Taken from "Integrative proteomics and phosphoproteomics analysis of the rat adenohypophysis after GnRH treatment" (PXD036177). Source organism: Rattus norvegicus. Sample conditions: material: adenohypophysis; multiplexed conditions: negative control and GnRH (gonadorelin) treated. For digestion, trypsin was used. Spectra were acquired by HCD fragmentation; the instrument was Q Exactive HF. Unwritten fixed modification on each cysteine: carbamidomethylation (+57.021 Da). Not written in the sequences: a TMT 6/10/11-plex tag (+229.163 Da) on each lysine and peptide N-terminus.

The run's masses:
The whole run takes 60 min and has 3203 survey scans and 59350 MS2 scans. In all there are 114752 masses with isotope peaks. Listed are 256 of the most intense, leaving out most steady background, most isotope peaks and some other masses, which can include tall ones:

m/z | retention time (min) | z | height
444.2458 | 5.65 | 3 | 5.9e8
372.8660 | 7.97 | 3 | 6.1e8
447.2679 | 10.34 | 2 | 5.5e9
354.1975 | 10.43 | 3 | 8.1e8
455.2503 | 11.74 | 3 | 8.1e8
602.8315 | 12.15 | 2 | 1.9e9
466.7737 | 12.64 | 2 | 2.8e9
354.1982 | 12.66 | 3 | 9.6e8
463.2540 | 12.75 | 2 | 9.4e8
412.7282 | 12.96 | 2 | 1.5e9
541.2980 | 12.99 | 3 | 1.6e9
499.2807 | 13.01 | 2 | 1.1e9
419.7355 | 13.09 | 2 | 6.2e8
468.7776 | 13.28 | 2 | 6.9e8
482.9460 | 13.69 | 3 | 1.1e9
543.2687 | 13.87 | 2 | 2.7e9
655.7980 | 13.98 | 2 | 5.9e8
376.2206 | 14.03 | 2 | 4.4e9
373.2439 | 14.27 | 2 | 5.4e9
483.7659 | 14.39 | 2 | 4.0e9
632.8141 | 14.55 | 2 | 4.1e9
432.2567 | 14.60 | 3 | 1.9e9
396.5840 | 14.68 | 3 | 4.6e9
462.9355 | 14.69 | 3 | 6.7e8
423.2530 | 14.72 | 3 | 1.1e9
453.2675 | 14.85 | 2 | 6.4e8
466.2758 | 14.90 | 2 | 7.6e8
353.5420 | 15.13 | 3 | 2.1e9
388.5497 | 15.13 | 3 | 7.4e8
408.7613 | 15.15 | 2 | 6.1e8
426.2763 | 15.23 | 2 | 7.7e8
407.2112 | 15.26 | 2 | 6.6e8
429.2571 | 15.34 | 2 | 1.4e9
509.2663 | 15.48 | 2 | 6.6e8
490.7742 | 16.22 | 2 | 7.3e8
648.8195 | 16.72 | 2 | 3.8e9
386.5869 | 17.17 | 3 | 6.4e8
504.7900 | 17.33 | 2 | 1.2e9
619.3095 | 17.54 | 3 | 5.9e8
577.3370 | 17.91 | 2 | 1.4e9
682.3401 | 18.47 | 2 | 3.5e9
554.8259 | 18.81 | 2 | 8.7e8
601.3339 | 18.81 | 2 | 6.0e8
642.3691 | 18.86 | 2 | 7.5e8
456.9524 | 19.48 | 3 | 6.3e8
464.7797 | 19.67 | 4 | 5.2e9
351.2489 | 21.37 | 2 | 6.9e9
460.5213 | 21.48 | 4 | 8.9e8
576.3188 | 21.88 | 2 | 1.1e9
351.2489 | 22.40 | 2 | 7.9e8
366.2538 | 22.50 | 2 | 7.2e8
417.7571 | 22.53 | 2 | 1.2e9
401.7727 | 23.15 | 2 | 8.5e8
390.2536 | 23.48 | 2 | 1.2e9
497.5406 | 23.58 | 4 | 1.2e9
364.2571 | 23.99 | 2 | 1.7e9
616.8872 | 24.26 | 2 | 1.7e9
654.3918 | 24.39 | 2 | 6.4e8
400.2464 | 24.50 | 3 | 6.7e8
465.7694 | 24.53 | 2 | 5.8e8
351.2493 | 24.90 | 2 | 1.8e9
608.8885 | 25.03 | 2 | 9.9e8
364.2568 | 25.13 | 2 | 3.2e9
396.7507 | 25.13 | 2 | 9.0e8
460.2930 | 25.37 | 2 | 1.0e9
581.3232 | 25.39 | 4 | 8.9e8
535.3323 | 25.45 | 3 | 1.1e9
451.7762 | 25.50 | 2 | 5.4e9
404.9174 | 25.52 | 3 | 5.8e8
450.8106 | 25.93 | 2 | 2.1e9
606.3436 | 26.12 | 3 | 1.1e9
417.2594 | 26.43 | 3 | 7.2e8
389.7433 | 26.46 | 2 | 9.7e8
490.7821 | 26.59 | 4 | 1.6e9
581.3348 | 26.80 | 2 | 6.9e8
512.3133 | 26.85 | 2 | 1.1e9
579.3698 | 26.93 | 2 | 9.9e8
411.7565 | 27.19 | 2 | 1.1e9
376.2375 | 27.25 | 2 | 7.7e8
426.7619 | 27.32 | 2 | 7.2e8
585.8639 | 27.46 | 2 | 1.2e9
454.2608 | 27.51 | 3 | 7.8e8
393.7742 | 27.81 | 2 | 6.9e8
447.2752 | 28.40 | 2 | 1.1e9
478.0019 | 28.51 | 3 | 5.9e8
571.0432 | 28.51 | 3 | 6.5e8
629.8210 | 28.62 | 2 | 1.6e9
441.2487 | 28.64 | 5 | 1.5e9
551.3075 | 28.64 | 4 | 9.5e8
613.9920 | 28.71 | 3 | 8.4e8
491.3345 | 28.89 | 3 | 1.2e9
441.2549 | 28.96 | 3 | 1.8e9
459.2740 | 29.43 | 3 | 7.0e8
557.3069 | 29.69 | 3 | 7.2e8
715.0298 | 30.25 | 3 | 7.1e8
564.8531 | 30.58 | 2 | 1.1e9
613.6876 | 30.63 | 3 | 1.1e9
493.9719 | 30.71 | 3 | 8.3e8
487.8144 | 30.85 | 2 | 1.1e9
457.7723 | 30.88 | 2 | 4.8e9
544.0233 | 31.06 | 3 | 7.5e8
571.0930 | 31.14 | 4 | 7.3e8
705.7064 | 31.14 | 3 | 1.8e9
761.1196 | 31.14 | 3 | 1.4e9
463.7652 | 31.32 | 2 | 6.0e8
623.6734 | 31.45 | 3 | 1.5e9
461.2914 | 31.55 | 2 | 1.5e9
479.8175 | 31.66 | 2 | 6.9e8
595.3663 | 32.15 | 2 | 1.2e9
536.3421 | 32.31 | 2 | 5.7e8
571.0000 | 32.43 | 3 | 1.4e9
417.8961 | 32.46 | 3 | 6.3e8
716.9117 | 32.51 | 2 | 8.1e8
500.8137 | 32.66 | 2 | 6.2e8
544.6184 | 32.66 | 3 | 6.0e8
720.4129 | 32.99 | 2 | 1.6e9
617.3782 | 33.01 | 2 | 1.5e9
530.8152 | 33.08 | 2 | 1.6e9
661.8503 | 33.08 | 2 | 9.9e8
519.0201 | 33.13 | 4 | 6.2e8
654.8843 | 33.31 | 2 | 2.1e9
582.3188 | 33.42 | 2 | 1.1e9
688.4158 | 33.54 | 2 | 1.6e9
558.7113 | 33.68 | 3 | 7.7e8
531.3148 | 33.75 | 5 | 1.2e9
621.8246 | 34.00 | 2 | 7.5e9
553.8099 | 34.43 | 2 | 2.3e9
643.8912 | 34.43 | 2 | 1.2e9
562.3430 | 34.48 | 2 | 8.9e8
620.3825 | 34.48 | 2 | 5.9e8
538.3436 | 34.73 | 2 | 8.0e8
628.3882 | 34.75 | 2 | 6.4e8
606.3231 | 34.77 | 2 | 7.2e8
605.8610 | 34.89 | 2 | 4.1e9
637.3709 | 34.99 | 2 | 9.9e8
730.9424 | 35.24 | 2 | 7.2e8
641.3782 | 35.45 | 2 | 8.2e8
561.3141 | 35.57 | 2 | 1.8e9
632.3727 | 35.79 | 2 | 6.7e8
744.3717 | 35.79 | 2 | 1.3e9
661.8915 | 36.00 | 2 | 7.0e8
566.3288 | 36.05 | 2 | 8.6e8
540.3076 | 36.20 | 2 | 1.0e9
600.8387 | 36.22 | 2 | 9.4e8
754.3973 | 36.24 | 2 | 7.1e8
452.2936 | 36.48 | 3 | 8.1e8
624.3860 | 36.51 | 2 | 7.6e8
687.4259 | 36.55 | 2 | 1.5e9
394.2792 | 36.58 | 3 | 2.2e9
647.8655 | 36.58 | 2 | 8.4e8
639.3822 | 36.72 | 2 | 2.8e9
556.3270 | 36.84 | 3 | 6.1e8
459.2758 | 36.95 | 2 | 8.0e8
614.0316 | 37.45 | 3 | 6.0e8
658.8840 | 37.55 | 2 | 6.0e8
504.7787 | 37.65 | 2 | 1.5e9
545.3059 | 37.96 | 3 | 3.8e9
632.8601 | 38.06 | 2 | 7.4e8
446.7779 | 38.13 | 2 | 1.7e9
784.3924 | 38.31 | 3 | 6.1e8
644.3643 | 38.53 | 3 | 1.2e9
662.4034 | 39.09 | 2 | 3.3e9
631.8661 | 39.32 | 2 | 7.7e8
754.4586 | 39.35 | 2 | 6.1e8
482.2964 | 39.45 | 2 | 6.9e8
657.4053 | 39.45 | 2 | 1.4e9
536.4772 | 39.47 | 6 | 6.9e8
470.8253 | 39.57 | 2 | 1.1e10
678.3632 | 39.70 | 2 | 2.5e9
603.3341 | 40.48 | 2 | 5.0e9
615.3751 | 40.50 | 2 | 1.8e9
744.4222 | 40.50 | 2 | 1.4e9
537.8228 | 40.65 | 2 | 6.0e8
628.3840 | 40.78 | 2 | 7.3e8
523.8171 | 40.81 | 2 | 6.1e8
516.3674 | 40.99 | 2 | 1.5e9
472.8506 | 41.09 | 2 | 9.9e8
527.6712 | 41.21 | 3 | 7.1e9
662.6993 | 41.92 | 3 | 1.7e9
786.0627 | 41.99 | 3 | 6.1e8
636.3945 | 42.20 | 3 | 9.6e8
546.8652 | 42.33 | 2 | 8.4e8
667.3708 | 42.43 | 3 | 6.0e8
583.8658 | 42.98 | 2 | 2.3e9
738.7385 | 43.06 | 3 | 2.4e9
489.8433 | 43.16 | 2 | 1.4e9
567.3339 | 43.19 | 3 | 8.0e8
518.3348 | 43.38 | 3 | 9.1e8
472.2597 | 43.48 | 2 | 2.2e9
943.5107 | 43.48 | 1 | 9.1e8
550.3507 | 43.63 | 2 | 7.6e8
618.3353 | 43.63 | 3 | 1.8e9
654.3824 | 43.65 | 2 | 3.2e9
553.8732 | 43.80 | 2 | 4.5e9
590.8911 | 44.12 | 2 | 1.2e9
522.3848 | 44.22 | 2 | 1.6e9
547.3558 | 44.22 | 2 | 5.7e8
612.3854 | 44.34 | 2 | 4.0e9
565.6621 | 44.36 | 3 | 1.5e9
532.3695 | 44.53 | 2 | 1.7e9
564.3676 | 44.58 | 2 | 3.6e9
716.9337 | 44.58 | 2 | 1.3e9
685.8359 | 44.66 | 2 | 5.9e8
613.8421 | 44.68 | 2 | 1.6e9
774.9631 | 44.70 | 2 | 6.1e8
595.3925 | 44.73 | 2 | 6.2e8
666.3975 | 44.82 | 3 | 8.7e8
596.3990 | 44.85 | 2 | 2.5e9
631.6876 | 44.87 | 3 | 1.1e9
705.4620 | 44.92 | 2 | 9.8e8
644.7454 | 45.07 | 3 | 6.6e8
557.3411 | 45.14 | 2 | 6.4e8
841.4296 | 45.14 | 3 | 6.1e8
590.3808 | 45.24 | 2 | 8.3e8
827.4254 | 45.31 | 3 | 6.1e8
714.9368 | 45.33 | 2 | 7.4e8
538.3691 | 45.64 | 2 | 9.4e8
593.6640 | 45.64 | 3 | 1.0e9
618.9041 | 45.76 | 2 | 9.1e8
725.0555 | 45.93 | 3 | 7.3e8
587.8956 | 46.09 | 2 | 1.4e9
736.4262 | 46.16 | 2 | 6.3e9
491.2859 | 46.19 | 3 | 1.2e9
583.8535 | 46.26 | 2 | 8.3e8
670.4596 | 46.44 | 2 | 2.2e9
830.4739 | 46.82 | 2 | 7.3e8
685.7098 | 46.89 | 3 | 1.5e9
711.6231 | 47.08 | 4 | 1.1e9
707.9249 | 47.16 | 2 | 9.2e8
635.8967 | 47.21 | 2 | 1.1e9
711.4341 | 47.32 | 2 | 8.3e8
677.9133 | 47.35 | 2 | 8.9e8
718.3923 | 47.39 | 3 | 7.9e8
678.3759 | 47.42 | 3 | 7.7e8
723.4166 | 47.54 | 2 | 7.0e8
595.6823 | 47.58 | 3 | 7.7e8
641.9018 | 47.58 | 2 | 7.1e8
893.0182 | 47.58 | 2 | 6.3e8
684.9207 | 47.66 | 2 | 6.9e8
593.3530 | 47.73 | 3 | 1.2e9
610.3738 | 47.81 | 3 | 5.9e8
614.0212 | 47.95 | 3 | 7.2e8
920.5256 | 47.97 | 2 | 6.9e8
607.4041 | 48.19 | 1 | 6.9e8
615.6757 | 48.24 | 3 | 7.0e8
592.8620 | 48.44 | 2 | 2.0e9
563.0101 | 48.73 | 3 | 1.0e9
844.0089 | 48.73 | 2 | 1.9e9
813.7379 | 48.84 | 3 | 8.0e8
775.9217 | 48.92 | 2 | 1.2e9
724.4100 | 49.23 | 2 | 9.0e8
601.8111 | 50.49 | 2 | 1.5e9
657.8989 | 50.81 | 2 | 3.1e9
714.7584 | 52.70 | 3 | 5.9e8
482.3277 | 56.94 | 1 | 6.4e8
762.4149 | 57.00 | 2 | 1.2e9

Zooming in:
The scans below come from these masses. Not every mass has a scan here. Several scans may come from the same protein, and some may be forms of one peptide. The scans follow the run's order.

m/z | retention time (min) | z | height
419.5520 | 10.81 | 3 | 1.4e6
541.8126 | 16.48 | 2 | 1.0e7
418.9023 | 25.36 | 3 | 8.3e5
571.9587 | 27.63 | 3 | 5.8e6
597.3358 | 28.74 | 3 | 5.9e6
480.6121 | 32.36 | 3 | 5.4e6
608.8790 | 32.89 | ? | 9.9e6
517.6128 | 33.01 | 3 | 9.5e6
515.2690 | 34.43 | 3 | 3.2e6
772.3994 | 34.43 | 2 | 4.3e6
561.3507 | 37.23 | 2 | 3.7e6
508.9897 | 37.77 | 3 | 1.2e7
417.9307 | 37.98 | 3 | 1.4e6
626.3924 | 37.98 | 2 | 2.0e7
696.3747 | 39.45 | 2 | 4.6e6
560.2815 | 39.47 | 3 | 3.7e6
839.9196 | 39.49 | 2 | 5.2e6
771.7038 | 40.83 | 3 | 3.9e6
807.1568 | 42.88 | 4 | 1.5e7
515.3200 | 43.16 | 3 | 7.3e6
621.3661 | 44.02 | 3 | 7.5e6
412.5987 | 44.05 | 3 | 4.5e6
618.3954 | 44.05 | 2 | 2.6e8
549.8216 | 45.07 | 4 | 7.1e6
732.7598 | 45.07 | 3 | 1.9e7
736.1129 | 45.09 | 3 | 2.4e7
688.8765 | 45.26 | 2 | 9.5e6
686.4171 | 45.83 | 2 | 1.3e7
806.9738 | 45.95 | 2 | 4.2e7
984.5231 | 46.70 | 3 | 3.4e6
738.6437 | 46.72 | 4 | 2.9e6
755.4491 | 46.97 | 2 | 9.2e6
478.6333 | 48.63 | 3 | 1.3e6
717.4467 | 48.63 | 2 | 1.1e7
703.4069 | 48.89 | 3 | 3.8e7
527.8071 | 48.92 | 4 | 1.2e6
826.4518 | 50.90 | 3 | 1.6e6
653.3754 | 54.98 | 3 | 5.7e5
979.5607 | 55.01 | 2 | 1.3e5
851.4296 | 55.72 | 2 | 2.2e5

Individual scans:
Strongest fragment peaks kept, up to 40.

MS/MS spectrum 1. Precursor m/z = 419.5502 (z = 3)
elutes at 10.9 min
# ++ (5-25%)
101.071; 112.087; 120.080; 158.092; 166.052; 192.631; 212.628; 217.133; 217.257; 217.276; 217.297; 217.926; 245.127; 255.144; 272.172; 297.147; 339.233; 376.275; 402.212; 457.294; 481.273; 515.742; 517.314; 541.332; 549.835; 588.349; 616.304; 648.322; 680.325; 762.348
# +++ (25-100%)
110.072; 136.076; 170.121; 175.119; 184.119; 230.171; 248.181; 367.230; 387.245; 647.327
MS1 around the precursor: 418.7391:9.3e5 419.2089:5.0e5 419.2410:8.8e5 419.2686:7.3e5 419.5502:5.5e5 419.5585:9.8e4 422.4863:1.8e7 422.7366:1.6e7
Assigned peaks: 175.12: y_1 | 272.17: y_2 | 616.30: y_6 | 297.15: y_8+++ | 367.23: b_1 | 184.12: b_1++ | 158.09: y_1-NH3 | 255.14: y_2-NH3 | 339.23: a_1 | 110.07: Imm-H | 112.09: Imm-R-NH3 | 230.17: intact tag
Matches:
1) HCITGDAPR via the M+1 peak - 90%

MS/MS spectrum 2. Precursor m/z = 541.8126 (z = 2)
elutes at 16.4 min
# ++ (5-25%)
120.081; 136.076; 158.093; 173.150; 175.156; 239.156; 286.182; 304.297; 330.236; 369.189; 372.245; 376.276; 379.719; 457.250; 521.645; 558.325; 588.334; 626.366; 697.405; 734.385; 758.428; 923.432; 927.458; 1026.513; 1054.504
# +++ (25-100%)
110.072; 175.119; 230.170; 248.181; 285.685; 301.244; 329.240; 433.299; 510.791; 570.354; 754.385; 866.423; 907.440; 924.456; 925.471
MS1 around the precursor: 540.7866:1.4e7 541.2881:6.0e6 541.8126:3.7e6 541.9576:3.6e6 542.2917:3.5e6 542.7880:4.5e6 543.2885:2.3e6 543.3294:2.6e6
Assigned peaks: 175.12: y_1 | 457.25: y_4 | 754.39: y_7 | 329.24: b_1 | 626.37: b_4 | 697.41: b_5 | 158.09: y_1-NH3 | 369.19: y_3-NH3 | 301.24: a_1 | 230.17: intact tag
Matches:
1) VPAEAPNR - 60%

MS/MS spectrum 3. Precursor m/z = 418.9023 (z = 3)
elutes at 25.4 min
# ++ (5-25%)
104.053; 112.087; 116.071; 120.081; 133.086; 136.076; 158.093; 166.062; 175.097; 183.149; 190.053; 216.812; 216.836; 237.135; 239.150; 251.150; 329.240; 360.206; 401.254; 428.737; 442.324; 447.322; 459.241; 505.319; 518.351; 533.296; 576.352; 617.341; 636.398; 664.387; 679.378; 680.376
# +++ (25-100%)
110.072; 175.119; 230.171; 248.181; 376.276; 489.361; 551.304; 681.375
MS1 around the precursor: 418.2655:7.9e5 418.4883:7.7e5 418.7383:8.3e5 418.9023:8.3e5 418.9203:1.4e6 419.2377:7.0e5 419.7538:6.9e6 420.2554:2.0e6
Assigned peaks: -
Matches: unidentified

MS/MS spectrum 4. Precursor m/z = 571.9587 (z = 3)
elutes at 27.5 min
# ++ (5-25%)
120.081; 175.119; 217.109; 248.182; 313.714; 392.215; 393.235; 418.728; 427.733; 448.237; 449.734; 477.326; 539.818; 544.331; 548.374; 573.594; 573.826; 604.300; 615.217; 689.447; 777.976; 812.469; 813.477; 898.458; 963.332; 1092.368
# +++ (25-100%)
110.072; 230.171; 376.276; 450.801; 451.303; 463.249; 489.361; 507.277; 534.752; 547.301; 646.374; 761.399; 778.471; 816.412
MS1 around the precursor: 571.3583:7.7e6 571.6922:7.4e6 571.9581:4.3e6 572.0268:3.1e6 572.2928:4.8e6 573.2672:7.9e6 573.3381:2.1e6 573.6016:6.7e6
Assigned peaks: 175.12: y_1 | 448.24: y_4 | 547.30: y_5 | 646.37: y_6 | 761.40: y_7 | 898.46: y_8 | 449.73: y_8++ | 604.30: y_11++ | 393.24: b_1 | 507.28: b_2 | 816.41: b_5 | 534.75: b_7++ | 110.07: Imm-H | 230.17: intact tag
Matches:
1) YNPPDHDVVAMAR - 99%

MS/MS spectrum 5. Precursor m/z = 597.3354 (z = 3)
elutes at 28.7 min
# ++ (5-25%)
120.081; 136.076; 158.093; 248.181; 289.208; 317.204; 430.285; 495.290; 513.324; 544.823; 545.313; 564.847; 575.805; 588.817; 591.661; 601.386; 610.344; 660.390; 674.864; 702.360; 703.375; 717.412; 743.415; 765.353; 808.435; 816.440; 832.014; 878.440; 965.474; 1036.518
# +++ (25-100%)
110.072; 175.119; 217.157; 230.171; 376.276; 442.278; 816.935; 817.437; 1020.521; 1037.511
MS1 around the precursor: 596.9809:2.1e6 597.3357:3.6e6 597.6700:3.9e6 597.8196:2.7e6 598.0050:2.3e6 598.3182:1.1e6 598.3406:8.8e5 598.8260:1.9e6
Assigned peaks: 175.12: y_1 | 442.28: y_4 | 702.36: y_6 | 317.20: b_1 | 495.29: b_5++ | 544.82: b_6++ | 610.34: b_7++ | 674.86: b_8++ | 703.38: b_9++ | 158.09: y_1-NH3 | 289.21: a_1 | 591.66: parent-NH3+++ | 230.17: intact tag
Matches:
1) SGKEEVMEGPLR - 99%

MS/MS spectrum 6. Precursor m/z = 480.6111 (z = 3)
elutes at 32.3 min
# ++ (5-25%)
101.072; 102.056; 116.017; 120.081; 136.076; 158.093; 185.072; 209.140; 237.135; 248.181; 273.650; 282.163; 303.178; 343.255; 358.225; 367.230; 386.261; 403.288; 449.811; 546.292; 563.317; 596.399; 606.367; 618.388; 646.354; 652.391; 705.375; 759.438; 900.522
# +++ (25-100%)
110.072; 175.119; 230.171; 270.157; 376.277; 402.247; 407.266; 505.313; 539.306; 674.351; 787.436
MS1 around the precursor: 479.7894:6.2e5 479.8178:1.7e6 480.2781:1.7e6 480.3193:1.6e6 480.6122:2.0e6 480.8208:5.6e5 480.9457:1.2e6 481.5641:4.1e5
Assigned peaks: 175.12: y_1 | 303.18: y_3 | 402.25: y_4 | 539.31: y_5 | 270.16: y_5++ | 652.39: y_6 | 386.26: b_2 | 546.29: b_3 | 674.35: b_4 | 787.44: b_5 | 900.52: b_6 | 158.09: y_1-NH3 | 646.35: a_4 | 759.44: a_5 | 209.14: HV-CO internal | 237.14: HV internal | 101.07: Imm-Q | 110.07: Imm-H | 230.17: intact tag
Matches:
1) VGCQLLHVAGR via the M+1 peak - 99%

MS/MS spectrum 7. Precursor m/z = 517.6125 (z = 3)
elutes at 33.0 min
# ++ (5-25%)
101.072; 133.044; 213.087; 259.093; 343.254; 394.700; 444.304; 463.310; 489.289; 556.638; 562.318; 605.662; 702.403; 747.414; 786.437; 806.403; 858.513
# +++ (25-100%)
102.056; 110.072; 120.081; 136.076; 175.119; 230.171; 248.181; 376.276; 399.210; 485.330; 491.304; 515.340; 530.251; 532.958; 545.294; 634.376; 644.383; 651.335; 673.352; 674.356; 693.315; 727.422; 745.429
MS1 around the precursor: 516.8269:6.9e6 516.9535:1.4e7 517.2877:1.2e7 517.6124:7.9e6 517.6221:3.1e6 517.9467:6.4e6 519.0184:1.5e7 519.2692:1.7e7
Assigned peaks: 175.12: y_1 | 399.21: y_3 | 530.25: y_4 | 693.32: y_5 | 806.40: y_6 | 343.25: b_1 | 444.30: b_2 | 515.34: b_3 | 644.38: b_4 | 745.43: b_5 | 858.51: b_6 | 394.70: y_6-H2O++ | 727.42: b_5-H2O | 102.06: Imm-E | 110.07: Imm-H | 136.08: Imm-Y | 230.17: intact tag
Matches:
1) ITAETLYMSHR - 99%

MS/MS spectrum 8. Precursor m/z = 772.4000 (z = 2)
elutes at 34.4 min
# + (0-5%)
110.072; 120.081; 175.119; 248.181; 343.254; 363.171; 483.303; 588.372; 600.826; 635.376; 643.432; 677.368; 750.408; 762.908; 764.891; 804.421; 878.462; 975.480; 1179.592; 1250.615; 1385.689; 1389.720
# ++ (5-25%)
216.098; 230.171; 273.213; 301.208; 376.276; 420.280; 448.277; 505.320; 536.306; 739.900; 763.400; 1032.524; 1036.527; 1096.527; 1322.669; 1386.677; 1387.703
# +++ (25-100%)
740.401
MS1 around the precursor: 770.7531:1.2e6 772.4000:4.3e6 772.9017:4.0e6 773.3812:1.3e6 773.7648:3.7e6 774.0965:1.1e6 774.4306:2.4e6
Assigned peaks: 376.28: y_1 | 505.32: y_2 | 1096.53: y_7 | 301.21: b_1 | 448.28: b_2 | 1032.52: y_7-CH4SO | 1179.59: y_8-CH4SO | 975.48: b_7-CH4SO | 273.21: a_1 | 420.28: a_2 | 740.40: parent-CH4SO++ | 763.40: parent-H2O++ | 120.08: Imm-F | 230.17: intact tag
Matches:
1) AFPMTM(+15.99)DEK - 60%
2) AFPM(+15.99)TMDEK - 35%
Localization is not certain.

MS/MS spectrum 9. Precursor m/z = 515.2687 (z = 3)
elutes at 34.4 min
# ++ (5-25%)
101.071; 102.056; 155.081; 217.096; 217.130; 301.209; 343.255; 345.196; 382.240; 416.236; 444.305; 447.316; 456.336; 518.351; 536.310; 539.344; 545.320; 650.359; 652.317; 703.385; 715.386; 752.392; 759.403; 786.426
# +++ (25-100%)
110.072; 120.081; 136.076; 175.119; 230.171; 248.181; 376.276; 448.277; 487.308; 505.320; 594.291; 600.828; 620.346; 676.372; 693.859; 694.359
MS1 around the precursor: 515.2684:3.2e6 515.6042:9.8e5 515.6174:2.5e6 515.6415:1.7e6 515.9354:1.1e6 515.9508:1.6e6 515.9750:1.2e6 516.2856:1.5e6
Assigned peaks: 376.28: y_1 | 505.32: y_2 | 620.35: y_3 | 301.21: b_1 | 448.28: b_2 | 676.37: b_4 | 487.31: y_2-H2O | 703.39: y_4-CH4SO | 759.40: b_5-H2O | 102.06: Imm-E | 120.08: Imm-F | 230.17: intact tag
Matches:
1) AFPMTM(+15.99)DEK - 98%

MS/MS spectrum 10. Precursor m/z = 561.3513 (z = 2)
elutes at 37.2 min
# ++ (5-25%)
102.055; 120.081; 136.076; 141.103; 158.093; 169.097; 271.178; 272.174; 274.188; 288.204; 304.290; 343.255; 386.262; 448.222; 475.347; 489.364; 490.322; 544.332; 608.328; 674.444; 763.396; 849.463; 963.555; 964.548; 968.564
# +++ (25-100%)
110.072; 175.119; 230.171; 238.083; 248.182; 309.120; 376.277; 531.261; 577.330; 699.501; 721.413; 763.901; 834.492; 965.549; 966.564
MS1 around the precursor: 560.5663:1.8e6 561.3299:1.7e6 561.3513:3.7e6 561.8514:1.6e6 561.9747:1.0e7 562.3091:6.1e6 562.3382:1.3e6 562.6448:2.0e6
Assigned peaks: 175.12: y_1 | 288.20: y_2 | 608.33: b_3 | 721.41: b_4 | 834.49: b_5 | 158.09: y_1-NH3 | 271.18: y_2-NH3 | 136.08: Imm-Y | 230.17: intact tag
Matches:
1) TYNIILR - 60%
2) TYNLIIR - 15%
I/L variants: identical fragment masses.

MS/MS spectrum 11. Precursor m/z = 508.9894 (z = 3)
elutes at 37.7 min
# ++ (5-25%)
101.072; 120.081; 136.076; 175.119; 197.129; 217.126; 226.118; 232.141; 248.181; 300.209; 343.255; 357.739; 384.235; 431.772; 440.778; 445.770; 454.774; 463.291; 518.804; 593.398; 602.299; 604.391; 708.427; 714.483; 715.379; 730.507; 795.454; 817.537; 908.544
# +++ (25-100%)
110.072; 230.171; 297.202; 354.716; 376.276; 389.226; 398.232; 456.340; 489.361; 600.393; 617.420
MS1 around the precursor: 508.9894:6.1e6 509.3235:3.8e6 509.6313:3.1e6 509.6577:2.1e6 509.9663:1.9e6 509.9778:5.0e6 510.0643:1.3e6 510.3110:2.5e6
Assigned peaks: 376.28: y_1 | 489.36: y_2 | 617.42: y_3 | 730.51: y_4 | 817.54: y_5 | 343.26: b_1 | 456.34: b_2 | 593.40: b_3 | 297.20: b_3++ | 708.43: b_4 | 354.72: b_4++ | 795.45: b_5 | 398.23: b_5++ | 908.54: b_6 | 454.77: b_6++ | 518.80: b_7++ | 600.39: y_3-NH3 | 389.23: b_5-H2O++ | 445.77: b_6-H2O++ | 101.07: Imm-Q | 110.07: Imm-H | 230.17: intact tag
Matches:
1) IIHDSLQLK - 99%

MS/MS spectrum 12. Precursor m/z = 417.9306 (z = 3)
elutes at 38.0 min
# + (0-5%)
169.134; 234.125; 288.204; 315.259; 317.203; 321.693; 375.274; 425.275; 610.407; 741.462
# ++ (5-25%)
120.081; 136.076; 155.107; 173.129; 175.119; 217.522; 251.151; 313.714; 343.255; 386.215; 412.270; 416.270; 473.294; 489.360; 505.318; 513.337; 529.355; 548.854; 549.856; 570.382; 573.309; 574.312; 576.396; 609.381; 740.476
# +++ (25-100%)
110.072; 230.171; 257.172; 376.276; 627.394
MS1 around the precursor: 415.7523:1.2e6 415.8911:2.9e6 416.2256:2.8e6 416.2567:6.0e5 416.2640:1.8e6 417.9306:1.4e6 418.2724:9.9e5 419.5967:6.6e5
Assigned peaks: 376.28: y_1 | 489.36: y_2 | 576.40: y_3 | 317.20: b_1 | 416.27: b_2 | 529.36: b_3 | 230.17: intact tag
Matches:
1) SVLM(+15.99)SLK - 99%

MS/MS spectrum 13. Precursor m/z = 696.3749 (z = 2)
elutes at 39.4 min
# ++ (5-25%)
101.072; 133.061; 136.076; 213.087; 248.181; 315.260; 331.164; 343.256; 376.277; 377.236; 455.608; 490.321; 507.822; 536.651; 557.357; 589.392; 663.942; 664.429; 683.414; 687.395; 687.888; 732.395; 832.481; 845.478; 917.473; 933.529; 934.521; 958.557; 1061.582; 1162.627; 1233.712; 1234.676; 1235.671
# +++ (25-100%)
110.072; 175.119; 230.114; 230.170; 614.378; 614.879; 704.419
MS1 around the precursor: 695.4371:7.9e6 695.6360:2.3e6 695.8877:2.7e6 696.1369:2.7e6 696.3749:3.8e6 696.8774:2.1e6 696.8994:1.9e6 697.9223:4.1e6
Assigned peaks: 133.06: y_1 | 230.11: y_2 | 331.16: y_3 | 377.24: b_1 | 490.32: b_2 | 589.39: b_3 | 704.42: b_4 | 832.48: b_5 | 933.53: b_6 | 1061.58: b_7 | 1162.63: b_8 | 213.09: y_2-NH3 | 101.07: Imm-Q | 230.17: intact tag
Matches:
1) FIVDQTQTPN - 99%

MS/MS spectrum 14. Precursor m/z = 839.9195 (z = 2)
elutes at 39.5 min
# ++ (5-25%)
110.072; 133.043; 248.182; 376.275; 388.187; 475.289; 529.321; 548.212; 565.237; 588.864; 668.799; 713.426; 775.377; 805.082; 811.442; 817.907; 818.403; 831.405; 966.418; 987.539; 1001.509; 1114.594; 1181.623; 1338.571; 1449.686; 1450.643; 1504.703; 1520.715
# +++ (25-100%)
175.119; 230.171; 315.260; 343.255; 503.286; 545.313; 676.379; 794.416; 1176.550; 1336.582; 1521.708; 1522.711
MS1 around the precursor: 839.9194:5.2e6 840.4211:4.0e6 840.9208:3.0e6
Assigned peaks: 175.12: y_1 | 565.24: y_4 | 966.42: y_7 | 1176.55: y_9 | 1336.58: y_10 | 668.80: y_10++ | 343.26: b_1 | 503.29: b_2 | 713.43: b_4 | 1001.51: b_6 | 1114.59: b_7 | 1504.70: b_10 | 388.19: y_3-NH3 | 548.21: y_4-NH3 | 315.26: a_1 | 475.29: a_2 | 831.41: parent-NH3++ | 133.04: Imm-C(cam) | 230.17: intact tag
Matches:
1) ICPLQCICTER - 99%

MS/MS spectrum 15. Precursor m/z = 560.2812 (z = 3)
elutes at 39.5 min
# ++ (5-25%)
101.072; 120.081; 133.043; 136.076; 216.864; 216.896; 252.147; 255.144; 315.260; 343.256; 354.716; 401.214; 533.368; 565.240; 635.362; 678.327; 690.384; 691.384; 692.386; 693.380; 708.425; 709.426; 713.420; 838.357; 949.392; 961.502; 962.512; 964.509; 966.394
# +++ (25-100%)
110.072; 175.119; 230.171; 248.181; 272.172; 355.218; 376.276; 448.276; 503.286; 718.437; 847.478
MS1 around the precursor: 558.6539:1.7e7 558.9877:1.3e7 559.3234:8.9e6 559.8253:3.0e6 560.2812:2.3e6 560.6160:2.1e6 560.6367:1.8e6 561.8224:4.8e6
Same neutral mass as scan 14, in a different charge state and at about the same time. Recurring here: scan 14's b_1, b_2, b_4, y_1 and y_4.
Assigned peaks: 175.12: y_1 | 565.24: y_4 | 678.33: y_5 | 838.36: y_6 | 343.26: b_1 | 503.29: b_2 | 713.42: b_4 | 949.39: y_7-NH3 | 315.26: a_1 | 101.07: Imm-Q | 133.04: Imm-C(cam) | 230.17: intact tag
Matches:
1) ICPLQCICTER - 99%

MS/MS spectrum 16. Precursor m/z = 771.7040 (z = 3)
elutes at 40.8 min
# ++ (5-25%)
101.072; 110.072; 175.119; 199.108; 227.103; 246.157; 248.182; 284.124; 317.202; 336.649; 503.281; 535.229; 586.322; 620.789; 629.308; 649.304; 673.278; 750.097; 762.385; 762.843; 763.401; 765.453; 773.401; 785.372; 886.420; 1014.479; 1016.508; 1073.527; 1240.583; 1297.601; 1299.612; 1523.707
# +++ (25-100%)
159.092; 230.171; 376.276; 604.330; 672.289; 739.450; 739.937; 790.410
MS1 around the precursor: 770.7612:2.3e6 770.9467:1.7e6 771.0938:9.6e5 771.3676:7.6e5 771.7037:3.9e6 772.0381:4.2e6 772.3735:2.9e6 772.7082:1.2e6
Assigned peaks: 175.12: y_1 | 246.16: y_2 | 535.23: y_4 | 672.29: y_5 | 336.65: y_5++ | 785.37: y_6 | 886.42: y_7 | 1014.48: y_8 | 1240.58: y_10 | 620.79: y_10++ | 1297.60: y_11 | 649.30: y_11++ | 1523.71: y_13 | 317.20: b_1 | 503.28: b_2 | 604.33: b_3 | 790.41: b_4 | 1016.51: b_6 | 1073.53: b_7 | 1299.61: b_9 | 586.32: b_3-H2O | 199.11: PE-CO internal | 227.10: PE internal | 284.12: PEG internal | 101.07: Imm-Q | 110.07: Imm-H | 159.09: Imm-W | 230.17: intact tag
Matches:
1) SWTWPEGPEQTLHCEAR - 99%

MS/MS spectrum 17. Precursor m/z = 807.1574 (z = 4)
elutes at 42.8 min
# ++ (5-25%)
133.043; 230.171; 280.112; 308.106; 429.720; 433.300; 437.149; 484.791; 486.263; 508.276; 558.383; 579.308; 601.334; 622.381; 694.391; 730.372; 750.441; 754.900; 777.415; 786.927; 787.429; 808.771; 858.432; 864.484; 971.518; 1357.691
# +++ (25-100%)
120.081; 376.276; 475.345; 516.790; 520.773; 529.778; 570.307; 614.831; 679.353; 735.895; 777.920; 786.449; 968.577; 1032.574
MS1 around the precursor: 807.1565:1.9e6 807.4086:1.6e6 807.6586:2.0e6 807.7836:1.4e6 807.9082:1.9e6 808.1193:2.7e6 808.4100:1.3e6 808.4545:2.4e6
Assigned peaks: -
Matches: none found

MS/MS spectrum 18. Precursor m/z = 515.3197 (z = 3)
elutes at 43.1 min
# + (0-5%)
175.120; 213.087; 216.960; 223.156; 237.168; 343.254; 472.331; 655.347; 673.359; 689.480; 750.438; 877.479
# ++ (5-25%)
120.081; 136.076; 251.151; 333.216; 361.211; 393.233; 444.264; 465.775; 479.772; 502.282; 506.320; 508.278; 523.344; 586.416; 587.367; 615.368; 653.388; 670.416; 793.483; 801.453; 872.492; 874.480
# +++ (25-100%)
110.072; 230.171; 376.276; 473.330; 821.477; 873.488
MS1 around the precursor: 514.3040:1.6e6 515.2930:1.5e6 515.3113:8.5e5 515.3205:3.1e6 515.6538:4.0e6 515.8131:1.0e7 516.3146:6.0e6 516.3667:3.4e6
Assigned peaks: 376.28: y_1 | 473.33: y_2 | 237.17: y_2++ | 586.42: y_3 | 393.23: b_1 | 506.32: b_2 | 653.39: b_3 | 750.44: b_4 | 821.48: b_5 | 479.77: b_6++ | 793.48: a_5 | 223.16: HL-CO internal | 251.15: HL internal | 110.07: Imm-H | 120.08: Imm-F | 136.08: Imm-Y | 230.17: intact tag
Matches:
1) YIFPAHLPK - 99%

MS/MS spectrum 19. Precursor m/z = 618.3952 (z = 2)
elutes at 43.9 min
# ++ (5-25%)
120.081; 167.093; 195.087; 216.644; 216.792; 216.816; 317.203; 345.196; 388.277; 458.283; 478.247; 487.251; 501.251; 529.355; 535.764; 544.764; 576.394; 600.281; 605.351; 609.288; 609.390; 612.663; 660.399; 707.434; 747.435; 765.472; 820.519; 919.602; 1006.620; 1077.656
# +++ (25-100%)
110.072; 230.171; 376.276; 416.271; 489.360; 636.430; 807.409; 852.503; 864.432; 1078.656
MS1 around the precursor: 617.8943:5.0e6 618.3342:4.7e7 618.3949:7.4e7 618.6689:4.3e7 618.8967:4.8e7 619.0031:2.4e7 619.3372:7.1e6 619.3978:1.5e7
Relative to scan 12, the neutral mass is about 15.99 Da lighter. The peaks in common include scan 12's b_1, b_2, b_3, y_1, y_2 and y_3.
Assigned peaks: 376.28: y_1 | 489.36: y_2 | 576.39: y_3 | 707.43: y_4 | 820.52: y_5 | 317.20: b_1 | 416.27: b_2 | 529.36: b_3 | 660.40: b_4 | 747.44: b_5 | 388.28: a_2 | 609.39: parent-H2O++ | 230.17: intact tag
Matches:
1) SVLMSLK - 99%
Likely also present: DLFSDGHSEFLK/3 at m/z 618.33, with 458.28: b_2 | 605.35: b_3 | 636.43: y_3 | 765.47: y_4 | 807.41: b_5 | 852.50: y_5 | 864.43: b_6

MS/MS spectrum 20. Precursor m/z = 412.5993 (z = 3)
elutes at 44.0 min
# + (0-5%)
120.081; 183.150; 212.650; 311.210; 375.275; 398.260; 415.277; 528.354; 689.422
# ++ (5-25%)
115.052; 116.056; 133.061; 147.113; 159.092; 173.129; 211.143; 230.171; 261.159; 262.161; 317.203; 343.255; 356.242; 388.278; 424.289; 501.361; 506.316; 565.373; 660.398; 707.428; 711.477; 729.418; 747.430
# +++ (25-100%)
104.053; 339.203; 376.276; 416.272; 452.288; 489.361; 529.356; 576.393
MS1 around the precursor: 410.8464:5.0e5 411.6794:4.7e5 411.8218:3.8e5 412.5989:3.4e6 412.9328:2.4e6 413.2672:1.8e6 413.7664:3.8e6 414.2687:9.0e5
Same neutral mass as scan 19, in a different charge state and at about the same time. The peaks in common include scan 19's b_2, b_3, b_4, b_5, y_1, y_2, y_3 and y_4.
Assigned peaks: 376.28: y_1 | 489.36: y_2 | 576.39: y_3 | 707.43: y_4 | 317.20: b_1 | 416.27: b_2 | 529.36: b_3 | 660.40: b_4 | 747.43: b_5 | 689.42: y_4-H2O | 398.26: b_2-H2O | 729.42: b_5-H2O | 388.28: a_2 | 501.36: a_3 | 104.05: Imm-M | 230.17: intact tag
Matches:
1) SVLMSLK - 99%

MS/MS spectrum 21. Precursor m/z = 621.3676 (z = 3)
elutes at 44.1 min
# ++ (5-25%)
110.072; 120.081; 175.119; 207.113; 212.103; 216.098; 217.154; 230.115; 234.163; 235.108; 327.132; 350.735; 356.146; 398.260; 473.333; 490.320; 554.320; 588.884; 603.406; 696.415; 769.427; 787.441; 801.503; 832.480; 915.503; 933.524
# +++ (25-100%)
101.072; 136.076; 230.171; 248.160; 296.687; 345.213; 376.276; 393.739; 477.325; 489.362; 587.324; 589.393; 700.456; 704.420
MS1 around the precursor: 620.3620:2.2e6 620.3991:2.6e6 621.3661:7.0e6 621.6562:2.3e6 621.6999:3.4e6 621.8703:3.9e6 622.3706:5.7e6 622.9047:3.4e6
Relative to scan 13, the neutral mass is about 470.35 Da heavier. The peaks in common include scan 13's b_2, b_3, b_4, b_5 and b_6. Shifted by that mass: that scan's y_1 to 603.41 (y_3 here), y_2 to 700.46 (y_4 here), y_3 to 801.50 (y_5 here).
Assigned peaks: 376.28: y_1 | 489.36: y_2 | 603.41: y_3 | 700.46: y_4 | 350.74: y_4++ | 801.50: y_5 | 490.32: b_2 | 589.39: b_3 | 704.42: b_4 | 832.48: b_5 | 933.52: b_6 | 915.50: b_6-H2O | 101.07: Imm-Q | 120.08: Imm-F | 230.17: intact tag
Matches:
1) FIVDQTQTPNLK - 99%

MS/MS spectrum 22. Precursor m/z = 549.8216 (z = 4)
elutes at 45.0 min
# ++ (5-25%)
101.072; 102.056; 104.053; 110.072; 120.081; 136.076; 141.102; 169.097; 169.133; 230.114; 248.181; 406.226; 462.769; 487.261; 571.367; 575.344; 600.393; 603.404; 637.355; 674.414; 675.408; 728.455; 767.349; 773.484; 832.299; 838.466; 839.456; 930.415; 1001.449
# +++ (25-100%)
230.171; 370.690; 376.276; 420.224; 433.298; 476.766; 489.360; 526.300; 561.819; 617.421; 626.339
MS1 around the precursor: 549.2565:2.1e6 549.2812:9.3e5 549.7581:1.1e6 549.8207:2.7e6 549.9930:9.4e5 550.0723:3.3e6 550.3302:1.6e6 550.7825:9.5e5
Assigned peaks: 376.28: y_1 | 489.36: y_2 | 617.42: y_3 | 370.69: b_4++ | 420.22: b_5++ | 476.77: b_6++ | 526.30: b_7++ | 561.82: b_8++ | 600.39: y_3-NH3 | 728.46: y_4-NH3 | 230.11: TQ internal | 101.07: Imm-Q | 102.06: Imm-E | 104.05: Imm-M | 110.07: Imm-H | 230.17: intact tag
Matches:
1) MQHNVLVAEVTQQLK - 99%

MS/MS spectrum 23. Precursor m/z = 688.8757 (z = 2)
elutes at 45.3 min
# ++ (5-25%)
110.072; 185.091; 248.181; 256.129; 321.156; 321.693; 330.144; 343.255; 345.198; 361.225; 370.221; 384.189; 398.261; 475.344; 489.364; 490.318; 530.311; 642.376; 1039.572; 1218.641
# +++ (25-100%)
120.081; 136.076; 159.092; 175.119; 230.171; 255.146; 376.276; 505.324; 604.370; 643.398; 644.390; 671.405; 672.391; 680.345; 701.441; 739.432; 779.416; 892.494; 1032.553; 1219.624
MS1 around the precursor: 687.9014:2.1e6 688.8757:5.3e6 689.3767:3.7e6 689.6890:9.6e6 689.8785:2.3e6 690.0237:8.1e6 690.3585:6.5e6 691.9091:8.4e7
Assigned peaks: 175.12: y_1 | 1032.55: y_8 | 345.20: b_1 | 680.35: b_4 | 779.42: b_5 | 892.49: b_6 | 1039.57: b_7 | 321.16: y_2-NH3 | 120.08: Imm-F | 136.08: Imm-Y | 230.17: intact tag
Matches:
1) DTAYVLFYR - 99%

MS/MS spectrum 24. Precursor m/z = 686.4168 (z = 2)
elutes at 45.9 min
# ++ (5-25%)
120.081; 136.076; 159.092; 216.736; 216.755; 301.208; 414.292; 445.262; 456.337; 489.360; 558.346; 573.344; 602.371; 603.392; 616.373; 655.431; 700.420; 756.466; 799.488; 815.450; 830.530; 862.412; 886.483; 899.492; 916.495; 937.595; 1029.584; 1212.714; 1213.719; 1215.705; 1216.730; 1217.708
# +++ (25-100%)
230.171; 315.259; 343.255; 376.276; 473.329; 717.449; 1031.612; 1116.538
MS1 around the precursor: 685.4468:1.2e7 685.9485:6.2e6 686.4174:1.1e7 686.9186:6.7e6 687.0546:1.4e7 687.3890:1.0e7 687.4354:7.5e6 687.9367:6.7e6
Assigned peaks: 376.28: y_1 | 473.33: y_2 | 756.47: y_4 | 916.50: y_5 | 1029.58: y_6 | 343.26: b_1 | 456.34: b_2 | 616.37: b_3 | 899.49: b_5 | 315.26: a_1 | 159.09: Imm-W | 230.17: intact tag
Matches:
1) IICPWPK - 99%

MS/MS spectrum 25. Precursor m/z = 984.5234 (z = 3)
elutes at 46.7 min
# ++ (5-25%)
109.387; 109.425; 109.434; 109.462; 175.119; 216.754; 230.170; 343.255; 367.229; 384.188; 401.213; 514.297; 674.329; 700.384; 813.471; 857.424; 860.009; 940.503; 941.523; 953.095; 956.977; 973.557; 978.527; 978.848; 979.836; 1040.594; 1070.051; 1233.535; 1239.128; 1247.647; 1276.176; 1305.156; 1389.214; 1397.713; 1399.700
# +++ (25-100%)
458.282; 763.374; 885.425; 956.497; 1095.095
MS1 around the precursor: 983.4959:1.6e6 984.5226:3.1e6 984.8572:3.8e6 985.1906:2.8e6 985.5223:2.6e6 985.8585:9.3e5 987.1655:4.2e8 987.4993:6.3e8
Assigned peaks: 175.12: y_1 | 401.21: y_3 | 763.37: y_6 | 1233.54: y_10 | 956.50: y_17++ | 1070.05: y_19++ | 1247.65: y_22++ | 1305.16: y_23++ | 343.26: b_1 | 458.28: b_2 | 700.38: b_4 | 813.47: b_5 | 941.52: b_6 | 1040.59: b_7 | 860.01: b_14++ | 1095.10: b_18++ | 1276.18: b_21++ | 1389.21: b_23++ | 384.19: y_3-NH3 | 1239.13: y_22-NH3++ | 978.53: parent-H2O+++ | 978.85: parent-NH3+++ | 230.17: intact tag
Matches:
1) LDQNIQVPGALLARPEEDSQFPER - 90%

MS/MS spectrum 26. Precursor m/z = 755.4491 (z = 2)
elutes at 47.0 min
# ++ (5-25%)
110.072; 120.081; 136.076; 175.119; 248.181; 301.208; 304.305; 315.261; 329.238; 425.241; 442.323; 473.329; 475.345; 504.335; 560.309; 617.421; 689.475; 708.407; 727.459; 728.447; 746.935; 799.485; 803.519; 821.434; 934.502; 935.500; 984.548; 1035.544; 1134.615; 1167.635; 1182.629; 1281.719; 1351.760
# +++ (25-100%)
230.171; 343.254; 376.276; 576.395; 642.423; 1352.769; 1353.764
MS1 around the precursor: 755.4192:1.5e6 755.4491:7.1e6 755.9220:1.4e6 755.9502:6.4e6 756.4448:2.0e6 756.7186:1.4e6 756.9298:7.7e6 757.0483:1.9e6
Assigned peaks: 376.28: y_1 | 475.35: y_2 | 576.40: y_3 | 689.48: y_4 | 803.52: y_5 | 1167.64: y_8 | 343.25: b_1 | 560.31: b_3 | 934.50: b_6 | 1035.54: b_7 | 1134.62: b_8 | 315.26: a_1 | 746.94: parent-NH3++ | 120.08: Imm-F | 230.17: intact tag
Matches:
1) LGCFNLTVK - 99%

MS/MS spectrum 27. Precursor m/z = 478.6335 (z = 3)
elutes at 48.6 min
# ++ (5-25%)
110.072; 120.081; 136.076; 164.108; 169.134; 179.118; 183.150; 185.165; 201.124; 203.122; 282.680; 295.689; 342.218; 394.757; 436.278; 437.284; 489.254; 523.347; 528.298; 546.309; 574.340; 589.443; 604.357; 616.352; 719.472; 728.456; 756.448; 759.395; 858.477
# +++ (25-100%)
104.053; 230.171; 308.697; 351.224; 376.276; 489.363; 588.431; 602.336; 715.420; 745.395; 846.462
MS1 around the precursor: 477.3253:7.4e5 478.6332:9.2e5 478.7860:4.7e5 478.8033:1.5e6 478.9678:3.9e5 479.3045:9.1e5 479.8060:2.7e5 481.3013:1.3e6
Assigned peaks: 376.28: y_1 | 489.36: y_2 | 588.43: y_3 | 719.47: y_4 | 489.25: b_3 | 602.34: b_4 | 715.42: b_5 | 846.46: b_6 | 574.34: a_4 | 104.05: Imm-M | 230.17: intact tag
Matches:
1) DSGILMVLK - 99%

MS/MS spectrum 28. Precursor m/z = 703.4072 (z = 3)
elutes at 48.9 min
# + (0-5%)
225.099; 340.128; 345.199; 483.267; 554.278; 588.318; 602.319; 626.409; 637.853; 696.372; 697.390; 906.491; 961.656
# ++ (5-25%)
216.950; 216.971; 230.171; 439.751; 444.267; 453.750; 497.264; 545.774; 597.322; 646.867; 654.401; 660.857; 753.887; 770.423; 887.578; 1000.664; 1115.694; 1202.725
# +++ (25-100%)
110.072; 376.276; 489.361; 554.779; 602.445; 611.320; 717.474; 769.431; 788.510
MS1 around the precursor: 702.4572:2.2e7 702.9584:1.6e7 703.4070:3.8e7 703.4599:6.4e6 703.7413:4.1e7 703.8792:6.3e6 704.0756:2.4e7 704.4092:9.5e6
Assigned peaks: 376.28: y_1 | 489.36: y_2 | 602.45: y_3 | 717.47: y_4 | 788.51: y_5 | 887.58: y_6 | 1000.66: y_7 | 1115.69: y_8 | 1202.73: y_9 | 345.20: b_1 | 444.27: b_2 | 654.40: b_4 | 769.43: b_5 | 906.49: b_6 | 453.75: b_6++ | 497.26: b_7++ | 554.78: b_8++ | 611.32: b_9++ | 660.86: b_10++ | 696.37: b_11++ | 753.89: b_12++ | 545.77: b_8-H2O++ | 602.32: b_9-H2O++ | 626.41: a_4 | 225.10: HS internal | 340.13: DHS internal | 110.07: Imm-H | 230.17: intact tag
Matches:
1) DVPIDHSDLVADLLK - 99%

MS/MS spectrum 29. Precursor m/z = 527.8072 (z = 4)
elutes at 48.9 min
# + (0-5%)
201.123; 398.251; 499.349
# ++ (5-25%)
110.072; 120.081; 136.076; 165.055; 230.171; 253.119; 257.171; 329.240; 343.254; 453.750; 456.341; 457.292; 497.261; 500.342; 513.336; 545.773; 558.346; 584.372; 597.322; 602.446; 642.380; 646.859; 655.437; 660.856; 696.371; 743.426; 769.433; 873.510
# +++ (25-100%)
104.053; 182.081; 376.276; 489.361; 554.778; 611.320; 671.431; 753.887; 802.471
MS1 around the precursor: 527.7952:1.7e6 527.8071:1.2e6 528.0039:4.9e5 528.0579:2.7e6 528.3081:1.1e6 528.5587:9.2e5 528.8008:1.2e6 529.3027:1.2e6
Same neutral mass as scan 28, at another charge and at about the same time. Shared peaks include that scan's b_8++, b_9++, b_10++, b_11++, b_12++, y_1, y_2 and y_3.
Assigned peaks: 376.28: y_1 | 489.36: y_2 | 602.45: y_3 | 558.35: y_8++ | 769.43: b_5 | 453.75: b_6++ | 497.26: b_7++ | 554.78: b_8++ | 611.32: b_9++ | 660.86: b_10++ | 696.37: b_11++ | 753.89: b_12++ | 873.51: y_14-H2O++ | 545.77: b_8-H2O++ | 110.07: Imm-H | 230.17: intact tag
Matches:
1) DVPIDHSDLVADLLK - 99%

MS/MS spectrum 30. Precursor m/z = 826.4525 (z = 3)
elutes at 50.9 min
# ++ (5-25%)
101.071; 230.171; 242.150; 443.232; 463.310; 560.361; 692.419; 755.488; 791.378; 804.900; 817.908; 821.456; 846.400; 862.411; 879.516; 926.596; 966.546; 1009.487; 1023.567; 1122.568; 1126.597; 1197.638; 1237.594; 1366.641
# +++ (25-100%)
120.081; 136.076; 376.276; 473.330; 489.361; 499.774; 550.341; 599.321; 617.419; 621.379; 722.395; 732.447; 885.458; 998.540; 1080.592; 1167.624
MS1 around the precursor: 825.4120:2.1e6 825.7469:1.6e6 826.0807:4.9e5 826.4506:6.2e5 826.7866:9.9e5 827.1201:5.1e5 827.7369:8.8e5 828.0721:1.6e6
Assigned peaks: 376.28: y_1 | 489.36: y_2 | 617.42: y_3 | 732.45: y_4 | 879.52: y_5 | 966.55: y_6 | 1023.57: y_7 | 1080.59: y_8 | 1167.62: y_9 | 722.40: b_4 | 885.46: b_5 | 998.54: b_6 | 1126.60: b_7 | 1197.64: b_8 | 242.15: IQ internal | 101.07: Imm-Q | 120.08: Imm-F | 136.08: Imm-Y | 230.17: intact tag
Matches:
1) YSLEYIQALSGGSFDQIK - 99%

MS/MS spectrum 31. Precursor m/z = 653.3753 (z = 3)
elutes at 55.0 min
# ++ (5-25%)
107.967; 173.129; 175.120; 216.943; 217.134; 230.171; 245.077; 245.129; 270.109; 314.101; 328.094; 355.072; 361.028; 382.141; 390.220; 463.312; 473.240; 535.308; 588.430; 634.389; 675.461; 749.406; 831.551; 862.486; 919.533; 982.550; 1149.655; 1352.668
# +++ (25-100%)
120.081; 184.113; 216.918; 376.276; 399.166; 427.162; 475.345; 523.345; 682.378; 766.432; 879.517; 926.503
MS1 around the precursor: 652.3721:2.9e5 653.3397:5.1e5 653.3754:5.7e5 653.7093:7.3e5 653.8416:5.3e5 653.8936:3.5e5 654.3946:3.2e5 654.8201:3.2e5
Assigned peaks: 376.28: y_1 | 475.35: y_2 | 588.43: y_3 | 675.46: y_4 | 919.53: y_6 | 535.31: b_3 | 682.38: b_4 | 926.50: b_6 | 1352.67: b_10-H2O | 217.13: FP-CO internal | 245.08: DE internal | 245.13: FP internal | 473.24: PFLD internal | 120.08: Imm-F | 230.17: intact tag
Matches:
1) SFAFPFLDESIVK - 99%

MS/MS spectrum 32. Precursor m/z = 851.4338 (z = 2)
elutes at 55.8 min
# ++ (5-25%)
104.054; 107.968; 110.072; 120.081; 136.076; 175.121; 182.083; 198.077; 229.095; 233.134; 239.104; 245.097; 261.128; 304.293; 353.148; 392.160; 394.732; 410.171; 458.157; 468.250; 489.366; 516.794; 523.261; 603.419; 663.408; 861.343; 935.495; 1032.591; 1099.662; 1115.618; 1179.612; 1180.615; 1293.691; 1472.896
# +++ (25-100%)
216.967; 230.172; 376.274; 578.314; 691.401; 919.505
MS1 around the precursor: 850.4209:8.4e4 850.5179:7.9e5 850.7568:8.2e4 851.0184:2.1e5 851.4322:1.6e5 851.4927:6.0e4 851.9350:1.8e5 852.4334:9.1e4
Assigned peaks: 182.08: y_1 | 239.10: y_2 | 353.15: y_4 | 410.17: y_5 | 523.26: y_6 | 578.31: b_3 | 691.40: b_4 | 919.51: b_6 | 1032.59: b_7 | 1179.61: b_8 | 1115.62: b_8-CH4SO | 663.41: a_4 | 229.10: GGGG internal | 233.13: LM(+15.99)-CO internal | 261.13: LM(+15.99) internal | 104.05: Imm-M | 120.08: Imm-F | 136.08: Imm-Y | 230.17: intact tag | 1180.62: b_8 isotope
Matches:
1) SFNLPMLM(+15.99)LGGGGY - 90%
2) SFNLPM(+15.99)LMLGGGGY - 10%
Localization is not certain.

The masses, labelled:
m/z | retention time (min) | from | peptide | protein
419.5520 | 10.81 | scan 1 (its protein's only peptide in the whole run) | HCITGDAPR via the M+1 peak | Usp35 (rests on one peptide)
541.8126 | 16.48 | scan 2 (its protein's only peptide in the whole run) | VPAEAPNR (uncertain) | Tmem223, if the peptide is right (rests on one peptide)
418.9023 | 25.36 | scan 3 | unlabelled | -
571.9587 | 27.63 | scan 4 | YNPPDHDVVAMAR | Brd2
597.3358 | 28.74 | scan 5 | SGKEEVMEGPLR | Icam5
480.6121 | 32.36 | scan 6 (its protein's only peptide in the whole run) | VGCQLLHVAGR via the M+1 peak | Usp35 (rests on one peptide)
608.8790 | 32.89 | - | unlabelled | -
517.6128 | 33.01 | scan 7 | ITAETLYMSHR | Esyt1
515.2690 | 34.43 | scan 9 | AFPMTM(+15.99)DEK | Cul3
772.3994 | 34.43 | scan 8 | AFPMTM(+15.99)DEK (site uncertain) | Cul3
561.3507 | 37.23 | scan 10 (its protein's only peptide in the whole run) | TYNIILR (uncertain) | Prkg1, if the peptide is right (rests on one peptide)
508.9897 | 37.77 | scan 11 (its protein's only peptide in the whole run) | IIHDSLQLK | Mettl16 (rests on one peptide)
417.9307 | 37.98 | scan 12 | SVLM(+15.99)SLK | Cltb
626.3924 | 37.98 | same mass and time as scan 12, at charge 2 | SVLM(+15.99)SLK | Cltb
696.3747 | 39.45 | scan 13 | FIVDQTQTPN | Clasp1
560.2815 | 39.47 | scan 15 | ICPLQCICTER | Omg
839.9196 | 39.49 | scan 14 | ICPLQCICTER | Omg
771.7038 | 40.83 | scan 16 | SWTWPEGPEQTLHCEAR | Icam5
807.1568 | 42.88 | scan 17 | unlabelled | -
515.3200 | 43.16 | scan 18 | YIFPAHLPK | Fmo1
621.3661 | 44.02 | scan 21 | FIVDQTQTPNLK | Clasp1
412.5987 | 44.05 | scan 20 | SVLMSLK | Cltb
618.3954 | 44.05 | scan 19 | SVLMSLK | Cltb
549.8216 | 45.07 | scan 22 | MQHNVLVAEVTQQLK | Cul3
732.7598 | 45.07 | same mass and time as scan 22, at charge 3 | MQHNVLVAEVTQQLK | Cul3
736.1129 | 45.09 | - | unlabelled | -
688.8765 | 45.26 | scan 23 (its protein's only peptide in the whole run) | DTAYVLFYR | Usp35 (rests on one peptide)
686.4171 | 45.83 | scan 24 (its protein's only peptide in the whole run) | IICPWPK | C4bpa (rests on one peptide)
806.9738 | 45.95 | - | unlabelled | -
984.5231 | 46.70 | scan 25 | LDQNIQVPGALLARPEEDSQFPER | Golm1
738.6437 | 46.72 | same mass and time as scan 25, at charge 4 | LDQNIQVPGALLARPEEDSQFPER | Golm1
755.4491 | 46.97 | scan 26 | LGCFNLTVK | a variant or close relative of Hdac1
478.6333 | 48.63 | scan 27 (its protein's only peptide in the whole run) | DSGILMVLK | Cmc1 (rests on one peptide)
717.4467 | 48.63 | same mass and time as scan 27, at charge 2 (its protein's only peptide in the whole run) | DSGILMVLK | Cmc1 (rests on one peptide)
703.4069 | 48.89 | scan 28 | DVPIDHSDLVADLLK | Clasp1
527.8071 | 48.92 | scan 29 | DVPIDHSDLVADLLK | Clasp1
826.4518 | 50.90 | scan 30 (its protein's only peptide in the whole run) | YSLEYIQALSGGSFDQIK | Uros (rests on one peptide)
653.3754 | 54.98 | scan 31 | SFAFPFLDESIVK | Fmo1
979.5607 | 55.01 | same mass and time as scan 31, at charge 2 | SFAFPFLDESIVK | Fmo1
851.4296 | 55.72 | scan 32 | SFNLPMLM(+15.99)LGGGGY (site uncertain) | Hdac1

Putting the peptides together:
- Scans 1, 6 and 23: 3 peptides of ubiquitinyl hydrolase 1 (Usp35, F1M8S4). These scans cover residues 60-70, 641-649 and 906-914 of its 1007 residues.
- Scans 5 and 16: 2 peptides of Intercellular adhesion molecule 5 (Icam5, D4A435). These scans cover residues 418-434 and 529-540 of its 917 residues.
- Scans 8, 9 and 22: 2 peptides of Cullin-3 (Cul3, B5DF89). These scans cover residues 20-28 and 717-731 of its 768 residues.
- Scans 13, 21, 28 and 29: 3 peptides of Cytoplasmic linker associated protein 1 (Clasp1, F1LNQ9). These scans cover residues 1022-1033 and 1335-1349 of its 1578 residues.
- Scans 18 and 31: 2 peptides of Flavin-containing monooxygenase 1 (Fmo1, P36365). These scans cover residues 332-344 and 355-363 of its 532 residues.
- Scans 26 and 32: 2 peptides of Histone deacetylase 1 (Hdac1, Q4QQW4) or of its close relatives.